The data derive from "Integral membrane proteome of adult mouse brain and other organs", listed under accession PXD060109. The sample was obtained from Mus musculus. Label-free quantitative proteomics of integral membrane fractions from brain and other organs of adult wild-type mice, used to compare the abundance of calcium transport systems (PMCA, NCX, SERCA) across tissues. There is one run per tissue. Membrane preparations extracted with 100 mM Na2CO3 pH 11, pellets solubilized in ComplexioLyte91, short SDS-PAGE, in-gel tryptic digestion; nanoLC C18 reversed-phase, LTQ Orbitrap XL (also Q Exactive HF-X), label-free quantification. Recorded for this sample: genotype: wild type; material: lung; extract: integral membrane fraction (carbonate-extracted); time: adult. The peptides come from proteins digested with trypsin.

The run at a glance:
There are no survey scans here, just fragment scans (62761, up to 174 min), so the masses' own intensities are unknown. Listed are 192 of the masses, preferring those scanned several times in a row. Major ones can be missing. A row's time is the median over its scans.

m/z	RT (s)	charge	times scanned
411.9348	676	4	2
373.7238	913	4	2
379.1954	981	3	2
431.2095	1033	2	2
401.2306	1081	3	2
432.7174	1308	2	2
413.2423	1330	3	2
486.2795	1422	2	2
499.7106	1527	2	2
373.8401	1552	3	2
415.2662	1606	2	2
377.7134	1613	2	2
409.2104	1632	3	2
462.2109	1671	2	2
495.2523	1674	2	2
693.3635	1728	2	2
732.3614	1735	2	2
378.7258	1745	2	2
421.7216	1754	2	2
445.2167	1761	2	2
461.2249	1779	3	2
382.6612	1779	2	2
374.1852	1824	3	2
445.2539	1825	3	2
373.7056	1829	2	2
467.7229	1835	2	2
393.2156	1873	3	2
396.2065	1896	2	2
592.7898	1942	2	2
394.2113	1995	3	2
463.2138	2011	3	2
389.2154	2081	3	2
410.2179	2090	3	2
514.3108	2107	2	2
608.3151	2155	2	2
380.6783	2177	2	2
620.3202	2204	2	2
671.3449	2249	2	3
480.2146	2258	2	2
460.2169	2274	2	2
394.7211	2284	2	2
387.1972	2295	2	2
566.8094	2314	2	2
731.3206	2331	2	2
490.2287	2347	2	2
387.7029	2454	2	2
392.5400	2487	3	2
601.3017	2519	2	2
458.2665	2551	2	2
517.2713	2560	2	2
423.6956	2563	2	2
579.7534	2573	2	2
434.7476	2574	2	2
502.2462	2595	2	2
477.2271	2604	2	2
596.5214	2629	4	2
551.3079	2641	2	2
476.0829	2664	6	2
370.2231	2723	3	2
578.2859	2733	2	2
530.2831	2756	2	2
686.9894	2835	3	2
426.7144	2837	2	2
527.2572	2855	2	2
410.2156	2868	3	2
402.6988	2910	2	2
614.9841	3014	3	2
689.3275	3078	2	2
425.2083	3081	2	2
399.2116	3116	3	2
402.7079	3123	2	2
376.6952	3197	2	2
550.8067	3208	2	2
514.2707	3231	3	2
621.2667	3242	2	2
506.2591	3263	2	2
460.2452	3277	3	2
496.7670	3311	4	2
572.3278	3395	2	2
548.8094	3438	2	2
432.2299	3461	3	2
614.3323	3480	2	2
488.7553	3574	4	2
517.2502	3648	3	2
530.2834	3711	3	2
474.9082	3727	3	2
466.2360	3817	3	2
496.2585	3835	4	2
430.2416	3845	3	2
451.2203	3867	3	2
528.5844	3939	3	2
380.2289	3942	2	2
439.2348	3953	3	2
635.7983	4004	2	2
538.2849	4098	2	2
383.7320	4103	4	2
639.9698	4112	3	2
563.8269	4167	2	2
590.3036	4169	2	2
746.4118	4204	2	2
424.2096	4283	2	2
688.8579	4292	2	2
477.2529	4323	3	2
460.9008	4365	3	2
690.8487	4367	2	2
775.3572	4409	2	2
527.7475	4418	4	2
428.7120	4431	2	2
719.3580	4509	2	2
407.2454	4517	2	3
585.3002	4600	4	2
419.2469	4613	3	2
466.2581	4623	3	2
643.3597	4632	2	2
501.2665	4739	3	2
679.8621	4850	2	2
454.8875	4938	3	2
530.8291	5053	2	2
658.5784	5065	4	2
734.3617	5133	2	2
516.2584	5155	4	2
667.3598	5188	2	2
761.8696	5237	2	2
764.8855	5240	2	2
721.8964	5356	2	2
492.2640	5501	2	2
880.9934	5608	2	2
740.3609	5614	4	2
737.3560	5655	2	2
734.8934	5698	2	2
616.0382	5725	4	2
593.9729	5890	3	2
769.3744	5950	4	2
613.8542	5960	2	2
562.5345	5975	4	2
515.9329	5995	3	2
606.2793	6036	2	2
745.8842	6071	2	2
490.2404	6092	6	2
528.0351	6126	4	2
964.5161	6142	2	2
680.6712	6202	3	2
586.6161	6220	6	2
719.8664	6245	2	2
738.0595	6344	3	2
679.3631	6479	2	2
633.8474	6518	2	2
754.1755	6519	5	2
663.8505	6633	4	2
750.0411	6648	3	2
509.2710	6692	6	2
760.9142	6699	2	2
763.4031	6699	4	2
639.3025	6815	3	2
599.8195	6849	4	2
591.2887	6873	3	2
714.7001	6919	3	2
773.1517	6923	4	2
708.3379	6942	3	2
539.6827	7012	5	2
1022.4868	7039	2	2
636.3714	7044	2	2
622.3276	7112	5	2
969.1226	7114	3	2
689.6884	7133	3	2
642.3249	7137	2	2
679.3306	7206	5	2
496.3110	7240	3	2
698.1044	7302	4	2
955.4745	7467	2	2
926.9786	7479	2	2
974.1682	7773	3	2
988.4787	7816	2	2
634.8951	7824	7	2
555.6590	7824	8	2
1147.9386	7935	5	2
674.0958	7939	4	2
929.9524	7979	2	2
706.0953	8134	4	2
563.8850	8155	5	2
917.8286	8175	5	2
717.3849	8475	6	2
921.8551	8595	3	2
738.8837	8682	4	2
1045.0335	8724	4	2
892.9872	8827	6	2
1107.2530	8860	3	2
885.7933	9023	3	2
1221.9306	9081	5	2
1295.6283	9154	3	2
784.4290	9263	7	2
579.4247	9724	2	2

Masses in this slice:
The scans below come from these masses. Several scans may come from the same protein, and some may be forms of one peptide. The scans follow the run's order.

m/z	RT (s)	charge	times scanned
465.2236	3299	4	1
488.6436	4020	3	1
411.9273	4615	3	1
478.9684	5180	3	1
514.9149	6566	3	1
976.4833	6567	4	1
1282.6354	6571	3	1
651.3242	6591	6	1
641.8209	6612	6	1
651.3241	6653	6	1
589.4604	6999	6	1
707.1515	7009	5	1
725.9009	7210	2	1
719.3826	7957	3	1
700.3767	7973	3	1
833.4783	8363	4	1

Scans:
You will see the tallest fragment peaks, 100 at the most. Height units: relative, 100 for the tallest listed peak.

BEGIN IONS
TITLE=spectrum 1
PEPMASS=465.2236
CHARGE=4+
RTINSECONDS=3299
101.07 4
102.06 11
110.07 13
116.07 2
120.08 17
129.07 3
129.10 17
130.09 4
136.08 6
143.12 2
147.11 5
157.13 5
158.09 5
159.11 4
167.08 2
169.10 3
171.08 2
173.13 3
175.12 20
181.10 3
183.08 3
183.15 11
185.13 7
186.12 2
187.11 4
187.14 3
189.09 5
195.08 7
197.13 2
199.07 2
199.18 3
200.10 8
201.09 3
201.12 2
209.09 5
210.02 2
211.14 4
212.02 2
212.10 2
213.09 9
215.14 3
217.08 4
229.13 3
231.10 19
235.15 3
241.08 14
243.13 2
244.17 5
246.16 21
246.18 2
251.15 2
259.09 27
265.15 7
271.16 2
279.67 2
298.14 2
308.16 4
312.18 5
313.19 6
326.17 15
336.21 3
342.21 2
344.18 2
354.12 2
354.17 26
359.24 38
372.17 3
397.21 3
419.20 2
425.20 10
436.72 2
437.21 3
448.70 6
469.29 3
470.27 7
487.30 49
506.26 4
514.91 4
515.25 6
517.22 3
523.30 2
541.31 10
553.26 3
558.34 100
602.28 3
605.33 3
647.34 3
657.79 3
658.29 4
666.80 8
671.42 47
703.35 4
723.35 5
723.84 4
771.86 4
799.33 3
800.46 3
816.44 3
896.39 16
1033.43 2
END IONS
Match: VSEPIEGLHPNEDEHR [99%]
From: Platelet glycoprotein 4 (Cd36, Q08857)
Marked peaks:
175.12,y1
312.18,y2
799.33,y6
896.39,y7
448.70,y7++
1033.43,y8
517.22,y8++
602.28,y10++
666.80,y11++
723.35,y12++
771.86,y13++
514.91,y13+++
187.11,b2
158.09,y1-NH3
212.10,y3-H2O++
657.79,y11-H2O++
658.29,y11-NH3++
169.10,b2-H2O
298.14,b3-H2O
159.11,a2
102.06,immonium E
110.07,immonium H
515.25,y13+++ isotope

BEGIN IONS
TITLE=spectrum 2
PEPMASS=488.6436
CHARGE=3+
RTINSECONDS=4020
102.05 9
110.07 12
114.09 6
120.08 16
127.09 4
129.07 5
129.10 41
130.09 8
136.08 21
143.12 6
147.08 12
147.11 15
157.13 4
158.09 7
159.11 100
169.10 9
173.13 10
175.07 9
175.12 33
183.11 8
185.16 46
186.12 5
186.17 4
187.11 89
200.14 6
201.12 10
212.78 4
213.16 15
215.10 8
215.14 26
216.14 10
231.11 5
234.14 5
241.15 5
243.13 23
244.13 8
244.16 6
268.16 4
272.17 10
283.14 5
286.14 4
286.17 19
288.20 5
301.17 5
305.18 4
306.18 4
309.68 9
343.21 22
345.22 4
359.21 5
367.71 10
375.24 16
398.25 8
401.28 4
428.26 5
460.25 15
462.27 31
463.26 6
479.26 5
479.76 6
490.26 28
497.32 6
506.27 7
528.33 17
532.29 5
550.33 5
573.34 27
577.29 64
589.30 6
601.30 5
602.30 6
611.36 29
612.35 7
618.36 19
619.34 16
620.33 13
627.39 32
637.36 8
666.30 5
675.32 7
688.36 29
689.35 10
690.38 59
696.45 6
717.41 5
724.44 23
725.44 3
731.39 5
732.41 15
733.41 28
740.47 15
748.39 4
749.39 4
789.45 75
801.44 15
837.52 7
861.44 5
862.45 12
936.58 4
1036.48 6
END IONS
Match: RLQVNILVK(+57.02)PAR [40%]
From: Platelet glycoprotein 4 (Cd36, Q08857), if the peptide is right
Marked peaks:
175.12,y1
343.21,y3
528.33,y4
627.39,y5
740.47,y6
398.25,b3
497.32,b4
611.36,b5
306.18,b5++
724.44,b6
837.52,b7
936.58,b8
158.09,y1-NH3
127.09,b2-NH3++
696.45,a6

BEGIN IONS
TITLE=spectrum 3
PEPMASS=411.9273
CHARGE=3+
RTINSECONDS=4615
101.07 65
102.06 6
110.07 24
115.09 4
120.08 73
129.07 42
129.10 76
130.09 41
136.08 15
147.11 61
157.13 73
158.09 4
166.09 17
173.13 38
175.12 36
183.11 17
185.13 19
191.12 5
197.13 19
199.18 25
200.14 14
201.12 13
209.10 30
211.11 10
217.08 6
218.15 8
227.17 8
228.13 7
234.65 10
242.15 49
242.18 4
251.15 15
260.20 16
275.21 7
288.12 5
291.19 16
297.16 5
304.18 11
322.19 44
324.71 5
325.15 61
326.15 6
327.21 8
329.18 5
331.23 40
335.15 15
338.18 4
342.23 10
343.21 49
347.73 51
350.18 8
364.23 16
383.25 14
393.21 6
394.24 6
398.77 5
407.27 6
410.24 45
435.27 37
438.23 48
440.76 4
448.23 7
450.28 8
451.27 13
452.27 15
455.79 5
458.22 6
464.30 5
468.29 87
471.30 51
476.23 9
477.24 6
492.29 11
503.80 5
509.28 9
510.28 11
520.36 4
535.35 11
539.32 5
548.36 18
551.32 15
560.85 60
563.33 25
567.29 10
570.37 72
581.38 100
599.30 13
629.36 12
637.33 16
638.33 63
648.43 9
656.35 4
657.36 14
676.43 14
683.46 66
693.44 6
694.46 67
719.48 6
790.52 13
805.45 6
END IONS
Match: LQVN(-17.03)ILVKPAR [70%]
From: Platelet glycoprotein 4 (Cd36, Q08857), if the peptide is right
Marked peaks:
175.12,y1
343.21,y3
471.30,y4
570.37,y5
683.46,y6
342.23,y6++
398.77,y7++
560.85,y10++
242.15,b2
438.23,b4
551.32,b5
158.09,y1-NH3
410.24,a4
325.15,internal QVN(-17.03)
101.07,immonium Q

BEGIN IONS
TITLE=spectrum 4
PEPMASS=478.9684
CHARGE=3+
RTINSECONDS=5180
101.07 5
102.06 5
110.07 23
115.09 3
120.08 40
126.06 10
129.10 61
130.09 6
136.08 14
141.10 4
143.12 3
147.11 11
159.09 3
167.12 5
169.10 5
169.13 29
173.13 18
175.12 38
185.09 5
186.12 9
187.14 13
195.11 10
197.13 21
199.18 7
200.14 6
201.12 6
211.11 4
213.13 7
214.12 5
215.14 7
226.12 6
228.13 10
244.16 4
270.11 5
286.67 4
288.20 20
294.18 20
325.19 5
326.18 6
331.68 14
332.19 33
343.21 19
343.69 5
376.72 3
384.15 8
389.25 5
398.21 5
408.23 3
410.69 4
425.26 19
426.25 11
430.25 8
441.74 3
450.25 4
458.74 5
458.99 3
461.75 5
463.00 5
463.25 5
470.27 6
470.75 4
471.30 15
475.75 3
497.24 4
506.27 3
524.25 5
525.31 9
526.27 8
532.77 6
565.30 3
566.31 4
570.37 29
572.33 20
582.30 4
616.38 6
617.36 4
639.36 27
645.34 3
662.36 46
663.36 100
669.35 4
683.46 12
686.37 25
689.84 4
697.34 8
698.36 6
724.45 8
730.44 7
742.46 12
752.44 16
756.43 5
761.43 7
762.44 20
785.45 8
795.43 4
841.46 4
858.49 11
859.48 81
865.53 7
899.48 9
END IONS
Match: (+27.99)-RLQVNILVKPAR [70%]
From: Platelet glycoprotein 4 (Cd36, Q08857), if the peptide is right
Marked peaks:
175.12,y1
343.21,y3
471.30,y4
570.37,y5
683.46,y6
426.25,b3
525.31,b4
639.36,b5
752.44,b6
376.72,b6++
865.53,b7
326.18,y3-NH3
408.23,b3-H2O
724.45,a6
101.07,immonium Q

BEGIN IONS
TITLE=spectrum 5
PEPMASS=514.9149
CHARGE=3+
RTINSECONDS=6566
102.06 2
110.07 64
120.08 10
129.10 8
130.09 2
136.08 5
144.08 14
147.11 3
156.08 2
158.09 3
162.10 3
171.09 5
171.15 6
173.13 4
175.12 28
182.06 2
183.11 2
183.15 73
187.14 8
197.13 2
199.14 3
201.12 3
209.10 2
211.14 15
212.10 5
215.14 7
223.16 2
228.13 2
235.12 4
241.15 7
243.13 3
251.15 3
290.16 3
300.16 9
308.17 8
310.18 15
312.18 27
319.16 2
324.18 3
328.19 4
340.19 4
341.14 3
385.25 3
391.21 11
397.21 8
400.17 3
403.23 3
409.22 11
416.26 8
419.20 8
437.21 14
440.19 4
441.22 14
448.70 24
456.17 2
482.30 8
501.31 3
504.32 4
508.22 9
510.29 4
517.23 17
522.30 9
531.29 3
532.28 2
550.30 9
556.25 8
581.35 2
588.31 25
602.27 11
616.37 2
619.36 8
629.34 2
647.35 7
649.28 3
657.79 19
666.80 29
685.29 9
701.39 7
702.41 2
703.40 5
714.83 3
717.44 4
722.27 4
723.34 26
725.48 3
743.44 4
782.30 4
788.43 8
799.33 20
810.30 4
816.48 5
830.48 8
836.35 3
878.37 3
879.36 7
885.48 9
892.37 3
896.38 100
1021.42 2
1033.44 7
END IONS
Relative to scan 1, this peptide measures about 315.14 Da lighter. Shared peaks include scan 1's y6, y7, y7++, y8, y8++, y10++, y11++ and y12++.
Match: PIEGLHPNEDEHR [99%]
From: Platelet glycoprotein 4 (Cd36, Q08857)
Marked peaks:
175.12,y1
312.18,y2
441.22,y3
556.25,y4
685.29,y5
799.33,y6
400.17,y6++
896.38,y7
448.70,y7++
1033.44,y8
517.23,y8++
602.27,y10++
666.80,y11++
723.34,y12++
211.14,b2
340.19,b3
397.21,b4
510.29,b5
647.35,b6
324.18,b6++
158.09,y1-NH3
782.30,y6-NH3
878.37,y7-H2O
879.36,y7-NH3
440.19,y7-NH3++
508.22,y8-H2O++
657.79,y11-H2O++
714.83,y12-NH3++
629.34,b6-H2O
183.15,a2
482.30,a5
619.36,a6
212.10,internal PN
215.14,internal IE-CO
223.16,internal LH-CO
235.12,internal HP
243.13,internal IE
251.15,internal LH
300.16,internal IEG
308.17,internal GLH
341.14,internal PNE
437.21,internal EGLH
456.17,internal PNED
722.27,internal PNEDEH
102.06,immonium E
110.07,immonium H

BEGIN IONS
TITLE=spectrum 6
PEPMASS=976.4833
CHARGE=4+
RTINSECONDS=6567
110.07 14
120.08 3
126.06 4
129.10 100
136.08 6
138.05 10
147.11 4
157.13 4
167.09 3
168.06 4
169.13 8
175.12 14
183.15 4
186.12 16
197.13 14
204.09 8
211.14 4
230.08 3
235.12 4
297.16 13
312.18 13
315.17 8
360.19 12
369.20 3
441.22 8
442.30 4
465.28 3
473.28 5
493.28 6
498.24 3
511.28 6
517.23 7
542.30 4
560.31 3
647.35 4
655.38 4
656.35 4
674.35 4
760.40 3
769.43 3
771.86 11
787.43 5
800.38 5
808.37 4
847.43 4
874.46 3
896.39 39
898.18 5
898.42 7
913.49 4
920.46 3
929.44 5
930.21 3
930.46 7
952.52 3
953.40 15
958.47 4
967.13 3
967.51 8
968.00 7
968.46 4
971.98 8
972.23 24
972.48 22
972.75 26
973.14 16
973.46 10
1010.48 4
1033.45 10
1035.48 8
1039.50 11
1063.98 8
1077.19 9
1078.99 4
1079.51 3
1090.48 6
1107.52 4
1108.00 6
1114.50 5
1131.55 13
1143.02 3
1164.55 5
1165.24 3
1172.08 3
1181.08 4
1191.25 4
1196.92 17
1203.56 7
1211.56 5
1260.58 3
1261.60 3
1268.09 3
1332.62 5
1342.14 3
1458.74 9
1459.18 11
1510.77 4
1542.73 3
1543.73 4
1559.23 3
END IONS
Match: none found

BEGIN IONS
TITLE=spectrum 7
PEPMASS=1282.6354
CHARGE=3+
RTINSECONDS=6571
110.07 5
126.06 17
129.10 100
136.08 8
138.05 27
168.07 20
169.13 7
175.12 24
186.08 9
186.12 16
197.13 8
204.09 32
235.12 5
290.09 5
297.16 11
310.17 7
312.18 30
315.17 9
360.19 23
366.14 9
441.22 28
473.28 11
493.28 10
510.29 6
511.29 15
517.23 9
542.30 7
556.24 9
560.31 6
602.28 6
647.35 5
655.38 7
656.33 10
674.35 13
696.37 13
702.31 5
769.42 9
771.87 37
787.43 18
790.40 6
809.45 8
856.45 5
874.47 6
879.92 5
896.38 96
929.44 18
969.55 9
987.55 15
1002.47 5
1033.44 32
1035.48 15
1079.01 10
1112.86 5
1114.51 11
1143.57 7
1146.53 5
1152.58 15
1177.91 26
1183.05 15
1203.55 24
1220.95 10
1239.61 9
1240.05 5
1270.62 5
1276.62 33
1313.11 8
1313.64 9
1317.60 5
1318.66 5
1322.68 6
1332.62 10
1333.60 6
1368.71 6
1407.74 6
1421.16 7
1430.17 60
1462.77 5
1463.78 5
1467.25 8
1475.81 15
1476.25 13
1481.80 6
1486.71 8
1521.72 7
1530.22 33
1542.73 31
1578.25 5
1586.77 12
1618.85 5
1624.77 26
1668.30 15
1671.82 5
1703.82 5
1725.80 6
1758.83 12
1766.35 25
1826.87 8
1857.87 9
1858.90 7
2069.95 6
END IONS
Compared with scan 1, the neutral mass is about 1988.02 Da heavier. The peaks in common include scan 1's y1, y2, y7, y8, y8++, y10++ and y13++.
Match: EGKPVYISLPHFLHASPDVSEPIEGLHPNEDEHR [99%]
From: Platelet glycoprotein 4 (Cd36, Q08857)
Marked peaks:
175.12,y1
312.18,y2
441.22,y3
556.24,y4
896.38,y7
1033.44,y8
517.23,y8++
1146.53,y9
1203.55,y10
602.28,y10++
1542.73,y13
771.87,y13++
1758.83,y15
879.92,y15++
1857.87,y16
929.44,y16++
2069.95,y18
1035.48,y18++
1079.01,y19++
1114.51,y20++
1183.05,y21++
1239.61,y22++
1313.11,y23++
1430.17,y25++
1486.71,y26++
1530.22,y27++
1586.77,y28++
1668.30,y29++
1766.35,y31++
1177.91,y31+++
1858.90,y33++
315.17,b3
511.29,b5
674.35,b6
787.43,b7
874.47,b8
987.55,b9
1368.71,b12
1481.80,b13
1618.85,b14
1152.58,b21++
1421.16,y25-H2O++
1521.72,y27-NH3++
1578.25,y28-NH3++
297.16,b3-H2O
493.28,b5-H2O
656.33,b6-H2O
769.42,b7-H2O
856.45,b8-H2O
969.55,b9-H2O
1463.78,b13-H2O
1143.57,b21-H2O++
1313.64,b24-NH3++
1467.25,b27-NH3++
1276.62,precursor-H2O+++
169.13,internal PV-CO
186.12,internal GK
197.13,internal PV
235.12,internal PH
360.19,internal PVY
473.28,internal PVYI
510.29,internal PIEGL
560.31,internal PVYIS
647.35,internal PIEGLH
110.07,immonium H
136.08,immonium Y

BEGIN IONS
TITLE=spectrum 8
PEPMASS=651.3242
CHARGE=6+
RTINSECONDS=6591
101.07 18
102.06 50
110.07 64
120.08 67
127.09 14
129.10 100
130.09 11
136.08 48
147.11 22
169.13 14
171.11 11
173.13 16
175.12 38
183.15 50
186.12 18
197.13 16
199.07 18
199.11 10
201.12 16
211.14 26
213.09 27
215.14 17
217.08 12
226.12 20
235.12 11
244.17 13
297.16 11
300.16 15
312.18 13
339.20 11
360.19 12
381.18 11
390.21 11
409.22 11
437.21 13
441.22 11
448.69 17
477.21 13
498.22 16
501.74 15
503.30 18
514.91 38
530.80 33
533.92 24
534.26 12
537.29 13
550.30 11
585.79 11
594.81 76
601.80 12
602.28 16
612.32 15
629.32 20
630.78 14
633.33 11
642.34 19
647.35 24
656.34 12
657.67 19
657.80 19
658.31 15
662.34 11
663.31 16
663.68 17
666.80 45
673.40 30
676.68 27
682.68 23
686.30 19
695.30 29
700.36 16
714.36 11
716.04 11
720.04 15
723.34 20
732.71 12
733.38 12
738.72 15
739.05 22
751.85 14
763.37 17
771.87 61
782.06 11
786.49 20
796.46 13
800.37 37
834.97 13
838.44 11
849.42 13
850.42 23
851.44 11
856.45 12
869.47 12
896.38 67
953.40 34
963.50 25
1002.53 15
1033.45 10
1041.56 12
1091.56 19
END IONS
Match: EGKPVYISLPH(+57.02)FLHASPDVSEPIEGLHPNEDEHR [15%] or EGKPVYISLPHFLH(+57.02)ASPDVSEPIEGLHPNEDEHR [15%]
From: Platelet glycoprotein 4 (Cd36, Q08857), if the peptide is right
Marked peaks, assuming the first:
175.12,y1
312.18,y2
441.22,y3
896.38,y7
448.69,y7++
1033.45,y8
602.28,y10++
666.80,y11++
723.34,y12++
771.87,y13++
514.91,y13+++
658.31,y17+++
838.44,b14++
682.68,b18+++
657.80,y11-H2O++
297.16,b3-H2O
656.34,b6-H2O
856.45,b8-H2O
102.06,a1
300.16,internal IEG
360.19,internal PVY
409.22,internal LHAS
437.21,internal EGLH
647.35,internal PIEGLH
110.07,immonium H
120.08,immonium F
136.08,immonium Y

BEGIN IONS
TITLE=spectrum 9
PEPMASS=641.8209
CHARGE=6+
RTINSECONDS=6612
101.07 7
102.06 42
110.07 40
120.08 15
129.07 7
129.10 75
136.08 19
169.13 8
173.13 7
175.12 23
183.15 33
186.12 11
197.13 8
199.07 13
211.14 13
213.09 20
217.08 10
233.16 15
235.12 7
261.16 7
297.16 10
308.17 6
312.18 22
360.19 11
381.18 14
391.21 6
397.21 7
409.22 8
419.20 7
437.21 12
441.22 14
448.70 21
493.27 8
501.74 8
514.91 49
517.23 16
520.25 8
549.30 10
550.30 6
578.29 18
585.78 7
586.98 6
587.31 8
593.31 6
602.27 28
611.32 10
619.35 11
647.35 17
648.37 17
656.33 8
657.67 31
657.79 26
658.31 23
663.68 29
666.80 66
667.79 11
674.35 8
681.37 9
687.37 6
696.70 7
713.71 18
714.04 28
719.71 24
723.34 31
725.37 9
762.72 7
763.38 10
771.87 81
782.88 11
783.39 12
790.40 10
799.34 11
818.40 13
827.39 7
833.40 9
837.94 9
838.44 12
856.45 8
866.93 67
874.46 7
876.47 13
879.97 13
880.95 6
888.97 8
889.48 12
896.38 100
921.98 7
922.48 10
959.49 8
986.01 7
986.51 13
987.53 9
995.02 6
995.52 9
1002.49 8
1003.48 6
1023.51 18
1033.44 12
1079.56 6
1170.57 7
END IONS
The same neutral mass as scan 7, in a different charge state. Recurring here: scan 7's b8, y1, y3, y7, y8, y8++, y10++ and y13++.
Match: EGKPVYISLPHFLHASPDVSEPIEGLHPNEDEHR [99%]
From: Platelet glycoprotein 4 (Cd36, Q08857)
Marked peaks:
175.12,y1
441.22,y3
799.34,y6
896.38,y7
448.70,y7++
1033.44,y8
517.23,y8++
602.27,y10++
666.80,y11++
723.34,y12++
771.87,y13++
514.91,y13+++
658.31,y17+++
674.35,b6
874.46,b8
888.97,b16++
995.02,b18++
663.68,b18+++
696.70,b19+++
657.79,y11-H2O++
827.39,y14-H2O++
297.16,b3-H2O
493.27,b5-H2O
856.45,b8-H2O
879.97,b16-H2O++
986.01,b18-H2O++
986.51,b18-NH3++
1079.56,b20-NH3++
102.06,a1
169.13,internal PV-CO
183.15,internal LP-CO
186.12,internal GK
197.13,internal PV
199.07,internal SE-H2O
211.14,internal LP
213.09,internal PD
217.08,internal SE
233.16,internal FL-CO
235.12,internal PH
261.16,internal FL
308.17,internal GLH
360.19,internal PVY
397.21,internal PIEG
409.22,internal LHAS
437.21,internal EGLH
647.35,internal PIEGLH
110.07,immonium H
120.08,immonium F
136.08,immonium Y
889.48,b16++ isotope
995.52,b18++ isotope

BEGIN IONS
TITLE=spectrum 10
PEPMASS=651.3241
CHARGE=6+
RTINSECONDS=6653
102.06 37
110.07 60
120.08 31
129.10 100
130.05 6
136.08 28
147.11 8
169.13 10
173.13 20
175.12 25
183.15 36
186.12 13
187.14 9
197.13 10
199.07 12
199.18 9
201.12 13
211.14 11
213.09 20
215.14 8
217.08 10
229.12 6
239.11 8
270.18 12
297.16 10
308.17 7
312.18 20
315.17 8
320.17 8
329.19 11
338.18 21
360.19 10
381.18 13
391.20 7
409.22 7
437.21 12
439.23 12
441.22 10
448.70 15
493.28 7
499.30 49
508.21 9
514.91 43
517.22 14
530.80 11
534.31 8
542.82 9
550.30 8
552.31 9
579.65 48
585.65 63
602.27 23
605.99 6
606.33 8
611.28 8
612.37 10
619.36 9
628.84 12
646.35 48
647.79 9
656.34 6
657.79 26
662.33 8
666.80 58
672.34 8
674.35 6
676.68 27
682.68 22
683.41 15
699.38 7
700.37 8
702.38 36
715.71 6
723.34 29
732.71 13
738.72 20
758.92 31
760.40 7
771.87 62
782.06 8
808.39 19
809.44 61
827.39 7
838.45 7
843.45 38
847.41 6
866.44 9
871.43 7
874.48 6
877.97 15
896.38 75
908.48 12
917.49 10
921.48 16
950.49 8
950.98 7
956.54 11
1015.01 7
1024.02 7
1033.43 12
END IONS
Match: EGKPVYISLPH(+57.02)FLHASPDVSEPIEGLHPNEDEHR [15%] or EGKPVYISLPHFLH(+57.02)ASPDVSEPIEGLHPNEDEHR [15%]
From: Platelet glycoprotein 4 (Cd36, Q08857), if the peptide is right
Marked peaks, assuming the first:
175.12,y1
312.18,y2
441.22,y3
896.38,y7
448.70,y7++
517.22,y8++
602.27,y10++
666.80,y11++
723.34,y12++
771.87,y13++
514.91,y13+++
315.17,b3
674.35,b6
838.45,b14++
917.49,b16++
682.68,b18+++
715.71,b19+++
508.21,y8-H2O++
657.79,y11-H2O++
827.39,y14-H2O++
297.16,b3-H2O
493.28,b5-H2O
656.34,b6-H2O
908.48,b16-H2O++
1015.01,b18-NH3++
102.06,a1
646.35,a6
308.17,internal GLH
360.19,internal PVY
409.22,internal LHAS
437.21,internal EGLH
110.07,immonium H
120.08,immonium F
136.08,immonium Y

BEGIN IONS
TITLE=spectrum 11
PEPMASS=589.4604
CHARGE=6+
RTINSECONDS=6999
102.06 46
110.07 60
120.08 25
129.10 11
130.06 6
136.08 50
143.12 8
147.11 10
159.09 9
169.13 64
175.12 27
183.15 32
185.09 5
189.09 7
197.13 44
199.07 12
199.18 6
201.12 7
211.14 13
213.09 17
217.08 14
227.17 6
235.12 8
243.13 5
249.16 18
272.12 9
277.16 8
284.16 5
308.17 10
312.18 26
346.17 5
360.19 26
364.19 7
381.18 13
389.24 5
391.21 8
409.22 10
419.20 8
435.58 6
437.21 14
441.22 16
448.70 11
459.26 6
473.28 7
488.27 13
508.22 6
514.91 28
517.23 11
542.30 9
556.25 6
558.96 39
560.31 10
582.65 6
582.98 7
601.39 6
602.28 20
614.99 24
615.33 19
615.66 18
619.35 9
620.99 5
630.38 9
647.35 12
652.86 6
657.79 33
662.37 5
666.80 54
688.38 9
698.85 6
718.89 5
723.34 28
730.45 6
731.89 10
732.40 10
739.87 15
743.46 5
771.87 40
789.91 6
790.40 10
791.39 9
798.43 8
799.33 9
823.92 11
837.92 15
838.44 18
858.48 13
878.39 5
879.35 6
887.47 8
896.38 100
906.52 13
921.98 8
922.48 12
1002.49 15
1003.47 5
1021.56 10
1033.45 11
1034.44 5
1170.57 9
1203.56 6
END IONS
Compared with scan 9, this peptide measures about 314.16 Da lighter. Recurring here: that scan's y7++, y8, y8++, y10++, y11++, y12++, y13++ and y13+++. Moved by the same mass, divided by the ion's charge: that scan's b6 to 360.19 (b3 here), b8 to 560.31 (b5 here), b16++ to 731.89 (b13++ here), b18++ to 837.92 (b15++ here), b18+++ to 558.96 (b15+++ here).
Match: PVYISLPHFLHASPDVSEPIEGLHPNEDEHR [99%]
From: Platelet glycoprotein 4 (Cd36, Q08857)
Marked peaks:
175.12,y1
312.18,y2
441.22,y3
556.25,y4
799.33,y6
896.38,y7
448.70,y7++
1033.45,y8
517.23,y8++
1203.56,y10
602.28,y10++
666.80,y11++
723.34,y12++
771.87,y13++
514.91,y13+++
197.13,b2
360.19,b3
473.28,b4
560.31,b5
652.86,b11++
435.58,b11+++
688.38,b12++
459.26,b12+++
731.89,b13++
488.27,b13+++
837.92,b15++
558.96,b15+++
887.47,b16++
620.99,b17+++
879.35,y7-NH3
508.22,y8-H2O++
657.79,y11-H2O++
542.30,b5-H2O
921.98,b17-H2O++
169.13,a2
183.15,internal LP-CO
185.09,internal SP
189.09,internal SE-CO
199.07,internal SE-H2O
201.12,internal IS
211.14,internal LP
213.09,internal PD
217.08,internal SE
235.12,internal PH
243.13,internal IE
249.16,internal YI-CO
277.16,internal YI
308.17,internal GLH
346.17,internal YIS-H2O
364.19,internal YIS
409.22,internal LHAS
647.35,internal PIEGLH
102.06,immonium E
110.07,immonium H
120.08,immonium F
136.08,immonium Y
732.40,b13++ isotope
922.48,b17-H2O++ isotope

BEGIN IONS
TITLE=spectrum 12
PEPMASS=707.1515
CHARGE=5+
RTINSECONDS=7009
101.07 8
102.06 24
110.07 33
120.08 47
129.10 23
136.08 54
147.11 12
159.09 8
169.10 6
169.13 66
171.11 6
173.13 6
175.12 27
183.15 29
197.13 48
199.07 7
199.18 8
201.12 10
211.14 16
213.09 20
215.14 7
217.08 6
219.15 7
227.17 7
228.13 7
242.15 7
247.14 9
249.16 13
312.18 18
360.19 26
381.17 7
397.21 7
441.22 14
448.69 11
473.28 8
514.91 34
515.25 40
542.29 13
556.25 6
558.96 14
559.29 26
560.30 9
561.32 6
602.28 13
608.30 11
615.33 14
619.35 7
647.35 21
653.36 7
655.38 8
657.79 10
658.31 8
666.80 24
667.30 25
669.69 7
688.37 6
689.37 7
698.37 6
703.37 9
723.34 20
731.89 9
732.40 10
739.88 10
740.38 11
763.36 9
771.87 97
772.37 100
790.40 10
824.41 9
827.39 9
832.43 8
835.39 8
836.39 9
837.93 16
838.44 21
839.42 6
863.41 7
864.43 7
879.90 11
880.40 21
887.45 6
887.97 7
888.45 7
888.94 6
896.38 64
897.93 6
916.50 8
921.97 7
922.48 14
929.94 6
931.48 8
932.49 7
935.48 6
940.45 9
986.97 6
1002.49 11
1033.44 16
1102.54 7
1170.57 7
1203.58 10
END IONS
The same neutral mass as scan 11, at another charge and at about the same time. The peaks in common include scan 11's y7, y7++, y8, y10++, y11++, y12++, y13++ and y13+++.
Match: PVYISLPHFLHASPDVSEPIEGLHPNEDEHR [99%]
From: Platelet glycoprotein 4 (Cd36, Q08857)
Marked peaks:
175.12,y1
312.18,y2
441.22,y3
556.25,y4
896.38,y7
448.69,y7++
1033.44,y8
602.28,y10++
666.80,y11++
723.34,y12++
771.87,y13++
514.91,y13+++
836.39,y14++
879.90,y15++
658.31,y17+++
197.13,b2
360.19,b3
473.28,b4
560.30,b5
688.37,b12++
731.89,b13++
837.93,b15++
558.96,b15+++
887.45,b16++
657.79,y11-H2O++
763.36,y13-NH3++
827.39,y14-H2O++
542.29,b5-H2O
655.38,b6-H2O
921.97,b17-H2O++
169.13,a2
171.11,internal GL
173.13,internal IS-CO
183.15,internal LP-CO
199.07,internal SE-H2O
201.12,internal IS
211.14,internal LP
213.09,internal PD
217.08,internal SE
397.21,internal PIEG
647.35,internal PIEGLH
703.37,internal PHFLHA
102.06,immonium E
110.07,immonium H
120.08,immonium F
136.08,immonium Y
515.25,y13+++ isotope
559.29,b15+++ isotope
667.30,y11++ isotope
732.40,b13++ isotope
772.37,y13++ isotope
838.44,b15++ isotope
880.40,y15++ isotope

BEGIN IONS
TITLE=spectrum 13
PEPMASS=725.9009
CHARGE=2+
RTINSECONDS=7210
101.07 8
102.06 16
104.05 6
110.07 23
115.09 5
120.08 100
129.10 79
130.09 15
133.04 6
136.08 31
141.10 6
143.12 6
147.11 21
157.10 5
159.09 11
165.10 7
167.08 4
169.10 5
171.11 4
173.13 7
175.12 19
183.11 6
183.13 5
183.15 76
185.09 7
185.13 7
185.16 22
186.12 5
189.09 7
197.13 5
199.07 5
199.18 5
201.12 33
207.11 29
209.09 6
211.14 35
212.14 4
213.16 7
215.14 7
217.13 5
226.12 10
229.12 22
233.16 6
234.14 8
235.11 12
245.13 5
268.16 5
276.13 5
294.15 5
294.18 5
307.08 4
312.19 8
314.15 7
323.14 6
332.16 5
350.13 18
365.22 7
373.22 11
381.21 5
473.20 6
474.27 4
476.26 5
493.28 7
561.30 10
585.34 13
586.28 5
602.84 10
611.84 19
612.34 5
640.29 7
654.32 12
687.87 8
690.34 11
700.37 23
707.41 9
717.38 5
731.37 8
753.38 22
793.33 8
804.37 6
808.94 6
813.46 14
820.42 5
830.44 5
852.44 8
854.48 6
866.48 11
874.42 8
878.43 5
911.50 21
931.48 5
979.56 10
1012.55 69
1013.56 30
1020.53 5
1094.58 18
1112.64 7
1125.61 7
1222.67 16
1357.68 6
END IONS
Match: VEPITGFTLQFAK [99%]
From: Platelet glycoprotein 4 (Cd36, Q08857)
Marked peaks:
147.11,y1
365.22,y3
493.28,y4
707.41,y6
854.48,y7
911.50,y8
1012.55,y9
1222.67,y11
611.84,y11++
229.12,b2
129.10,y1-H2O
130.09,y1-NH3
602.84,y11-H2O++
201.12,a2
717.38,precursor-NH3++
294.18,internal PIT-H2O
312.19,internal PIT
101.07,immonium Q
102.06,immonium E
120.08,immonium F

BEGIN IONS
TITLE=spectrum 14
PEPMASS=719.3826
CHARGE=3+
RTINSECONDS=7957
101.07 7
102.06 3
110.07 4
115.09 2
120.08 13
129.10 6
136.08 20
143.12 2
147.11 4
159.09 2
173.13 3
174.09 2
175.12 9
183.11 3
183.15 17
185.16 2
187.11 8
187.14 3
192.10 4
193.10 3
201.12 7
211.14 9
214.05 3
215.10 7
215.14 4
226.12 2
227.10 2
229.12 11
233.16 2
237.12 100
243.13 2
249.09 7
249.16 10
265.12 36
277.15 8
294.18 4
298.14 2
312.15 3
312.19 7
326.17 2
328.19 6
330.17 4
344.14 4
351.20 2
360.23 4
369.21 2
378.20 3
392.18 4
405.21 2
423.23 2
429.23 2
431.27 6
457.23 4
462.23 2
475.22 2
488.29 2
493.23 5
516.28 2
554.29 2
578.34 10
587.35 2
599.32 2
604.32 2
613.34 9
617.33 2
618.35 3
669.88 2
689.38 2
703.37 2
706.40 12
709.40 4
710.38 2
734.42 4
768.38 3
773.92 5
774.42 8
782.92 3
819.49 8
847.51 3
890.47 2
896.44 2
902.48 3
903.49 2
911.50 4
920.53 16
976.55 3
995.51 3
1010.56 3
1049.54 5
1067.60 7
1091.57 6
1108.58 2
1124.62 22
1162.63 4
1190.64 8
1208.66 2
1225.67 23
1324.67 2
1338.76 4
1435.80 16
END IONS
Match: TYLDVEPITGFTLQFAK(+57.02)R [90%]
From: Platelet glycoprotein 4 (Cd36, Q08857)
Marked peaks:
175.12,y1
360.23,y2
431.27,y3
578.34,y4
706.40,y5
819.49,y6
920.53,y7
1067.60,y8
1124.62,y9
1225.67,y10
613.34,y10++
1338.76,y11
669.88,y11++
1435.80,y12
782.92,y13++
265.12,b2
378.20,b3
493.23,b4
689.38,y5-NH3
709.40,y12-H2O++
773.92,y13-H2O++
774.42,y13-NH3++
475.22,b4-H2O
237.12,a2
183.15,internal PI-CO
187.11,internal DV-CO
187.14,internal IT-CO
201.12,internal LD-CO
211.14,internal PI
215.10,internal DV
215.14,internal IT
227.10,internal EP
229.12,internal LD
249.16,internal YL-CO
277.15,internal YL
294.18,internal PIT-H2O
312.19,internal PIT
326.17,internal VEP
328.19,internal LDV
344.14,internal DVE
369.21,internal PITG
392.18,internal YLD
516.28,internal PITGF
101.07,immonium Q
102.06,immonium E
120.08,immonium F
136.08,immonium Y

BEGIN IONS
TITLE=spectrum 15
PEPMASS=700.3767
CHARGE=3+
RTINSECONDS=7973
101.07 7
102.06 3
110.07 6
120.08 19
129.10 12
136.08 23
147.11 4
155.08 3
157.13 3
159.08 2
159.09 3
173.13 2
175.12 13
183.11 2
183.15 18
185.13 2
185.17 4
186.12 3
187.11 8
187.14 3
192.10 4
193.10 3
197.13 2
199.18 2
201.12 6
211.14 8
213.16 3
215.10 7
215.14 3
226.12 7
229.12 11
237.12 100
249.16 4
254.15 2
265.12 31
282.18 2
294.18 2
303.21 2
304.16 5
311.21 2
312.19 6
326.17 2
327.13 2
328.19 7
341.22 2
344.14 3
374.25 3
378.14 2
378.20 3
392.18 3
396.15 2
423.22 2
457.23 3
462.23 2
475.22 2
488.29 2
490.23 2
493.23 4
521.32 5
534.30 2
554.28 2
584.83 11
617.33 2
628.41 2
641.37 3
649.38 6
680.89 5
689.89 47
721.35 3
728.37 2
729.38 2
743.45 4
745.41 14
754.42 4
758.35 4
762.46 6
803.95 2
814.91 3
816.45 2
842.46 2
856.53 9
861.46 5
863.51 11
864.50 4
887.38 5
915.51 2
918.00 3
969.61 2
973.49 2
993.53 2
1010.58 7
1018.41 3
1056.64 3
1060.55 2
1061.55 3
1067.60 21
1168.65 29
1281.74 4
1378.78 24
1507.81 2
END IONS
Relative to scan 14, this peptide measures about 57.02 Da lighter. The peaks in common include scan 14's b2, b3, b4 and y1. Moved by the same mass: scan 14's y2 to 303.21, y3 to 374.25, y4 to 521.32, y5 to 649.38, y6 to 762.46.
Match: TYLDVEPITGFTLQFAKR [99%]
From: Platelet glycoprotein 4 (Cd36, Q08857)
Marked peaks:
175.12,y1
303.21,y2
374.25,y3
521.32,y4
649.38,y5
762.46,y6
863.51,y7
1010.58,y8
1067.60,y9
534.30,y9++
1168.65,y10
584.83,y10++
1281.74,y11
641.37,y11++
1378.78,y12
689.89,y12++
1507.81,y13
754.42,y13++
803.95,y14++
861.46,y15++
918.00,y16++
265.12,b2
378.20,b3
493.23,b4
680.89,y12-H2O++
745.41,y13-H2O++
475.22,b4-H2O
237.12,a2
159.08,internal TG
183.15,internal PI-CO
187.11,internal DV-CO
187.14,internal IT-CO
197.13,internal IT-H2O
201.12,internal LD-CO
211.14,internal PI
215.10,internal DV
215.14,internal IT
229.12,internal LD
294.18,internal PIT-H2O
312.19,internal PIT
326.17,internal VEP
328.19,internal LDV
344.14,internal DVE
392.18,internal YLD
457.23,internal LDVE
617.33,internal PITGFT
101.07,immonium Q
102.06,immonium E
120.08,immonium F
136.08,immonium Y

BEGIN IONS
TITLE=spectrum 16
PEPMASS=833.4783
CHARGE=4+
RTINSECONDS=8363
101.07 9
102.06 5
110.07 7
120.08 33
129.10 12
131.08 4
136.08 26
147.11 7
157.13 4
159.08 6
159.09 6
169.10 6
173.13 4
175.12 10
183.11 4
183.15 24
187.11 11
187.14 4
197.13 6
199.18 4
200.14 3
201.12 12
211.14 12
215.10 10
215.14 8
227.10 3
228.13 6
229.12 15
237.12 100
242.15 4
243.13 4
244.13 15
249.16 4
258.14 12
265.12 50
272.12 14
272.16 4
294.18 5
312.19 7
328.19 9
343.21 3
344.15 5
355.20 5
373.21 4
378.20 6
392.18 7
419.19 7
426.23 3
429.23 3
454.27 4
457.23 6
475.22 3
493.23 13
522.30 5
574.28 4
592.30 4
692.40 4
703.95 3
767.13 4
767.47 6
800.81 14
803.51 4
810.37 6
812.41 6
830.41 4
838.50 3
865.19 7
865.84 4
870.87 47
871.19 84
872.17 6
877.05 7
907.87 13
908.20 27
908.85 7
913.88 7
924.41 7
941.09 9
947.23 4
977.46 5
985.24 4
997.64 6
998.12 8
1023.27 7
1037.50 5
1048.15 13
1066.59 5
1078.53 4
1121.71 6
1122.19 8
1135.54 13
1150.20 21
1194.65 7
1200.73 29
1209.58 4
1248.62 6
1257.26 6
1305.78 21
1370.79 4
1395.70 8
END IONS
Compared with scan 14, this peptide measures about 1174.76 Da heavier. The peaks in common include that scan's b2, b3, b4 and y1. Shifted by that mass, divided by the ion's charge: that scan's y10++ to 1200.73 (y21++ here), y11++ to 1257.26 (y22++ here).
Match: TYLDVEPITGFTLQFAKRLQVNILVKPAR [99%]
From: Platelet glycoprotein 4 (Cd36, Q08857)
Marked peaks:
175.12,y1
343.21,y3
703.95,y12++
803.51,y14++
877.05,y15++
941.09,y16++
997.64,y17++
1048.15,y18++
1150.20,y20++
767.13,y20+++
1200.73,y21++
800.81,y21+++
1257.26,y22++
838.50,y22+++
1305.78,y23++
870.87,y23+++
913.88,y24+++
985.24,y26+++
265.12,b2
378.20,b3
493.23,b4
592.30,b5
475.22,b4-H2O
574.28,b5-H2O
237.12,a2
131.08,internal TG-CO
159.08,internal TG
169.10,internal PA
183.15,internal PI-CO
187.11,internal DV-CO
187.14,internal IT-CO
197.13,internal IT-H2O
200.14,internal AK
201.12,internal LD-CO
211.14,internal PI
215.10,internal DV
215.14,internal IT
227.10,internal EP
228.13,internal QV
229.12,internal LD
242.15,internal LQ
272.16,internal ITG
294.18,internal PIT-H2O
312.19,internal PIT
328.19,internal LDV
344.15,internal DVE
392.18,internal YLD
457.23,internal LDVE
101.07,immonium Q
102.06,immonium E
120.08,immonium F
136.08,immonium Y
767.47,y20+++ isotope
871.19,y23+++ isotope

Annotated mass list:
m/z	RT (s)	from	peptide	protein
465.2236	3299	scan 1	VSEPIEGLHPNEDEHR	Cd36
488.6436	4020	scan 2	RLQVNILVK(+57.02)PAR (only a guess)	Cd36, if the peptide is right
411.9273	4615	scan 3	LQVN(-17.03)ILVKPAR (uncertain)	Cd36, if the peptide is right
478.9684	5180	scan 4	(+27.99)-RLQVNILVKPAR (uncertain)	Cd36, if the peptide is right
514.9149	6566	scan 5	PIEGLHPNEDEHR	Cd36
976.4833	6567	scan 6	unknown	-
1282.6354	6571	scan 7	EGKPVYISLPHFLHASPDVSEPIEGLHPNEDEHR	Cd36
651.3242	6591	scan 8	EGKPVYISLPH(+57.02)FLHASPDVSEPIEGLHPNEDEHR (only a guess)	Cd36, if the peptide is right
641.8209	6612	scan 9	EGKPVYISLPHFLHASPDVSEPIEGLHPNEDEHR	Cd36
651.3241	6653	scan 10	EGKPVYISLPH(+57.02)FLHASPDVSEPIEGLHPNEDEHR (only a guess)	Cd36, if the peptide is right
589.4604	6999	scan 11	PVYISLPHFLHASPDVSEPIEGLHPNEDEHR	Cd36
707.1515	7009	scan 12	PVYISLPHFLHASPDVSEPIEGLHPNEDEHR	Cd36
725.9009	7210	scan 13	VEPITGFTLQFAK	Cd36
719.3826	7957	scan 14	TYLDVEPITGFTLQFAK(+57.02)R	Cd36
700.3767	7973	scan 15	TYLDVEPITGFTLQFAKR	Cd36
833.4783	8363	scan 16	TYLDVEPITGFTLQFAKRLQVNILVKPAR	Cd36

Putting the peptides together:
- Scans 1, 5, 7, 9, 11, 12, 13, 14, 15 and 16: 7 peptides of Platelet glycoprotein 4 (Cd36, Q08857). These scans cover residues 335-397 of its 472 residues. Scans 2, 3, 4, 8 and 10 may belong here too.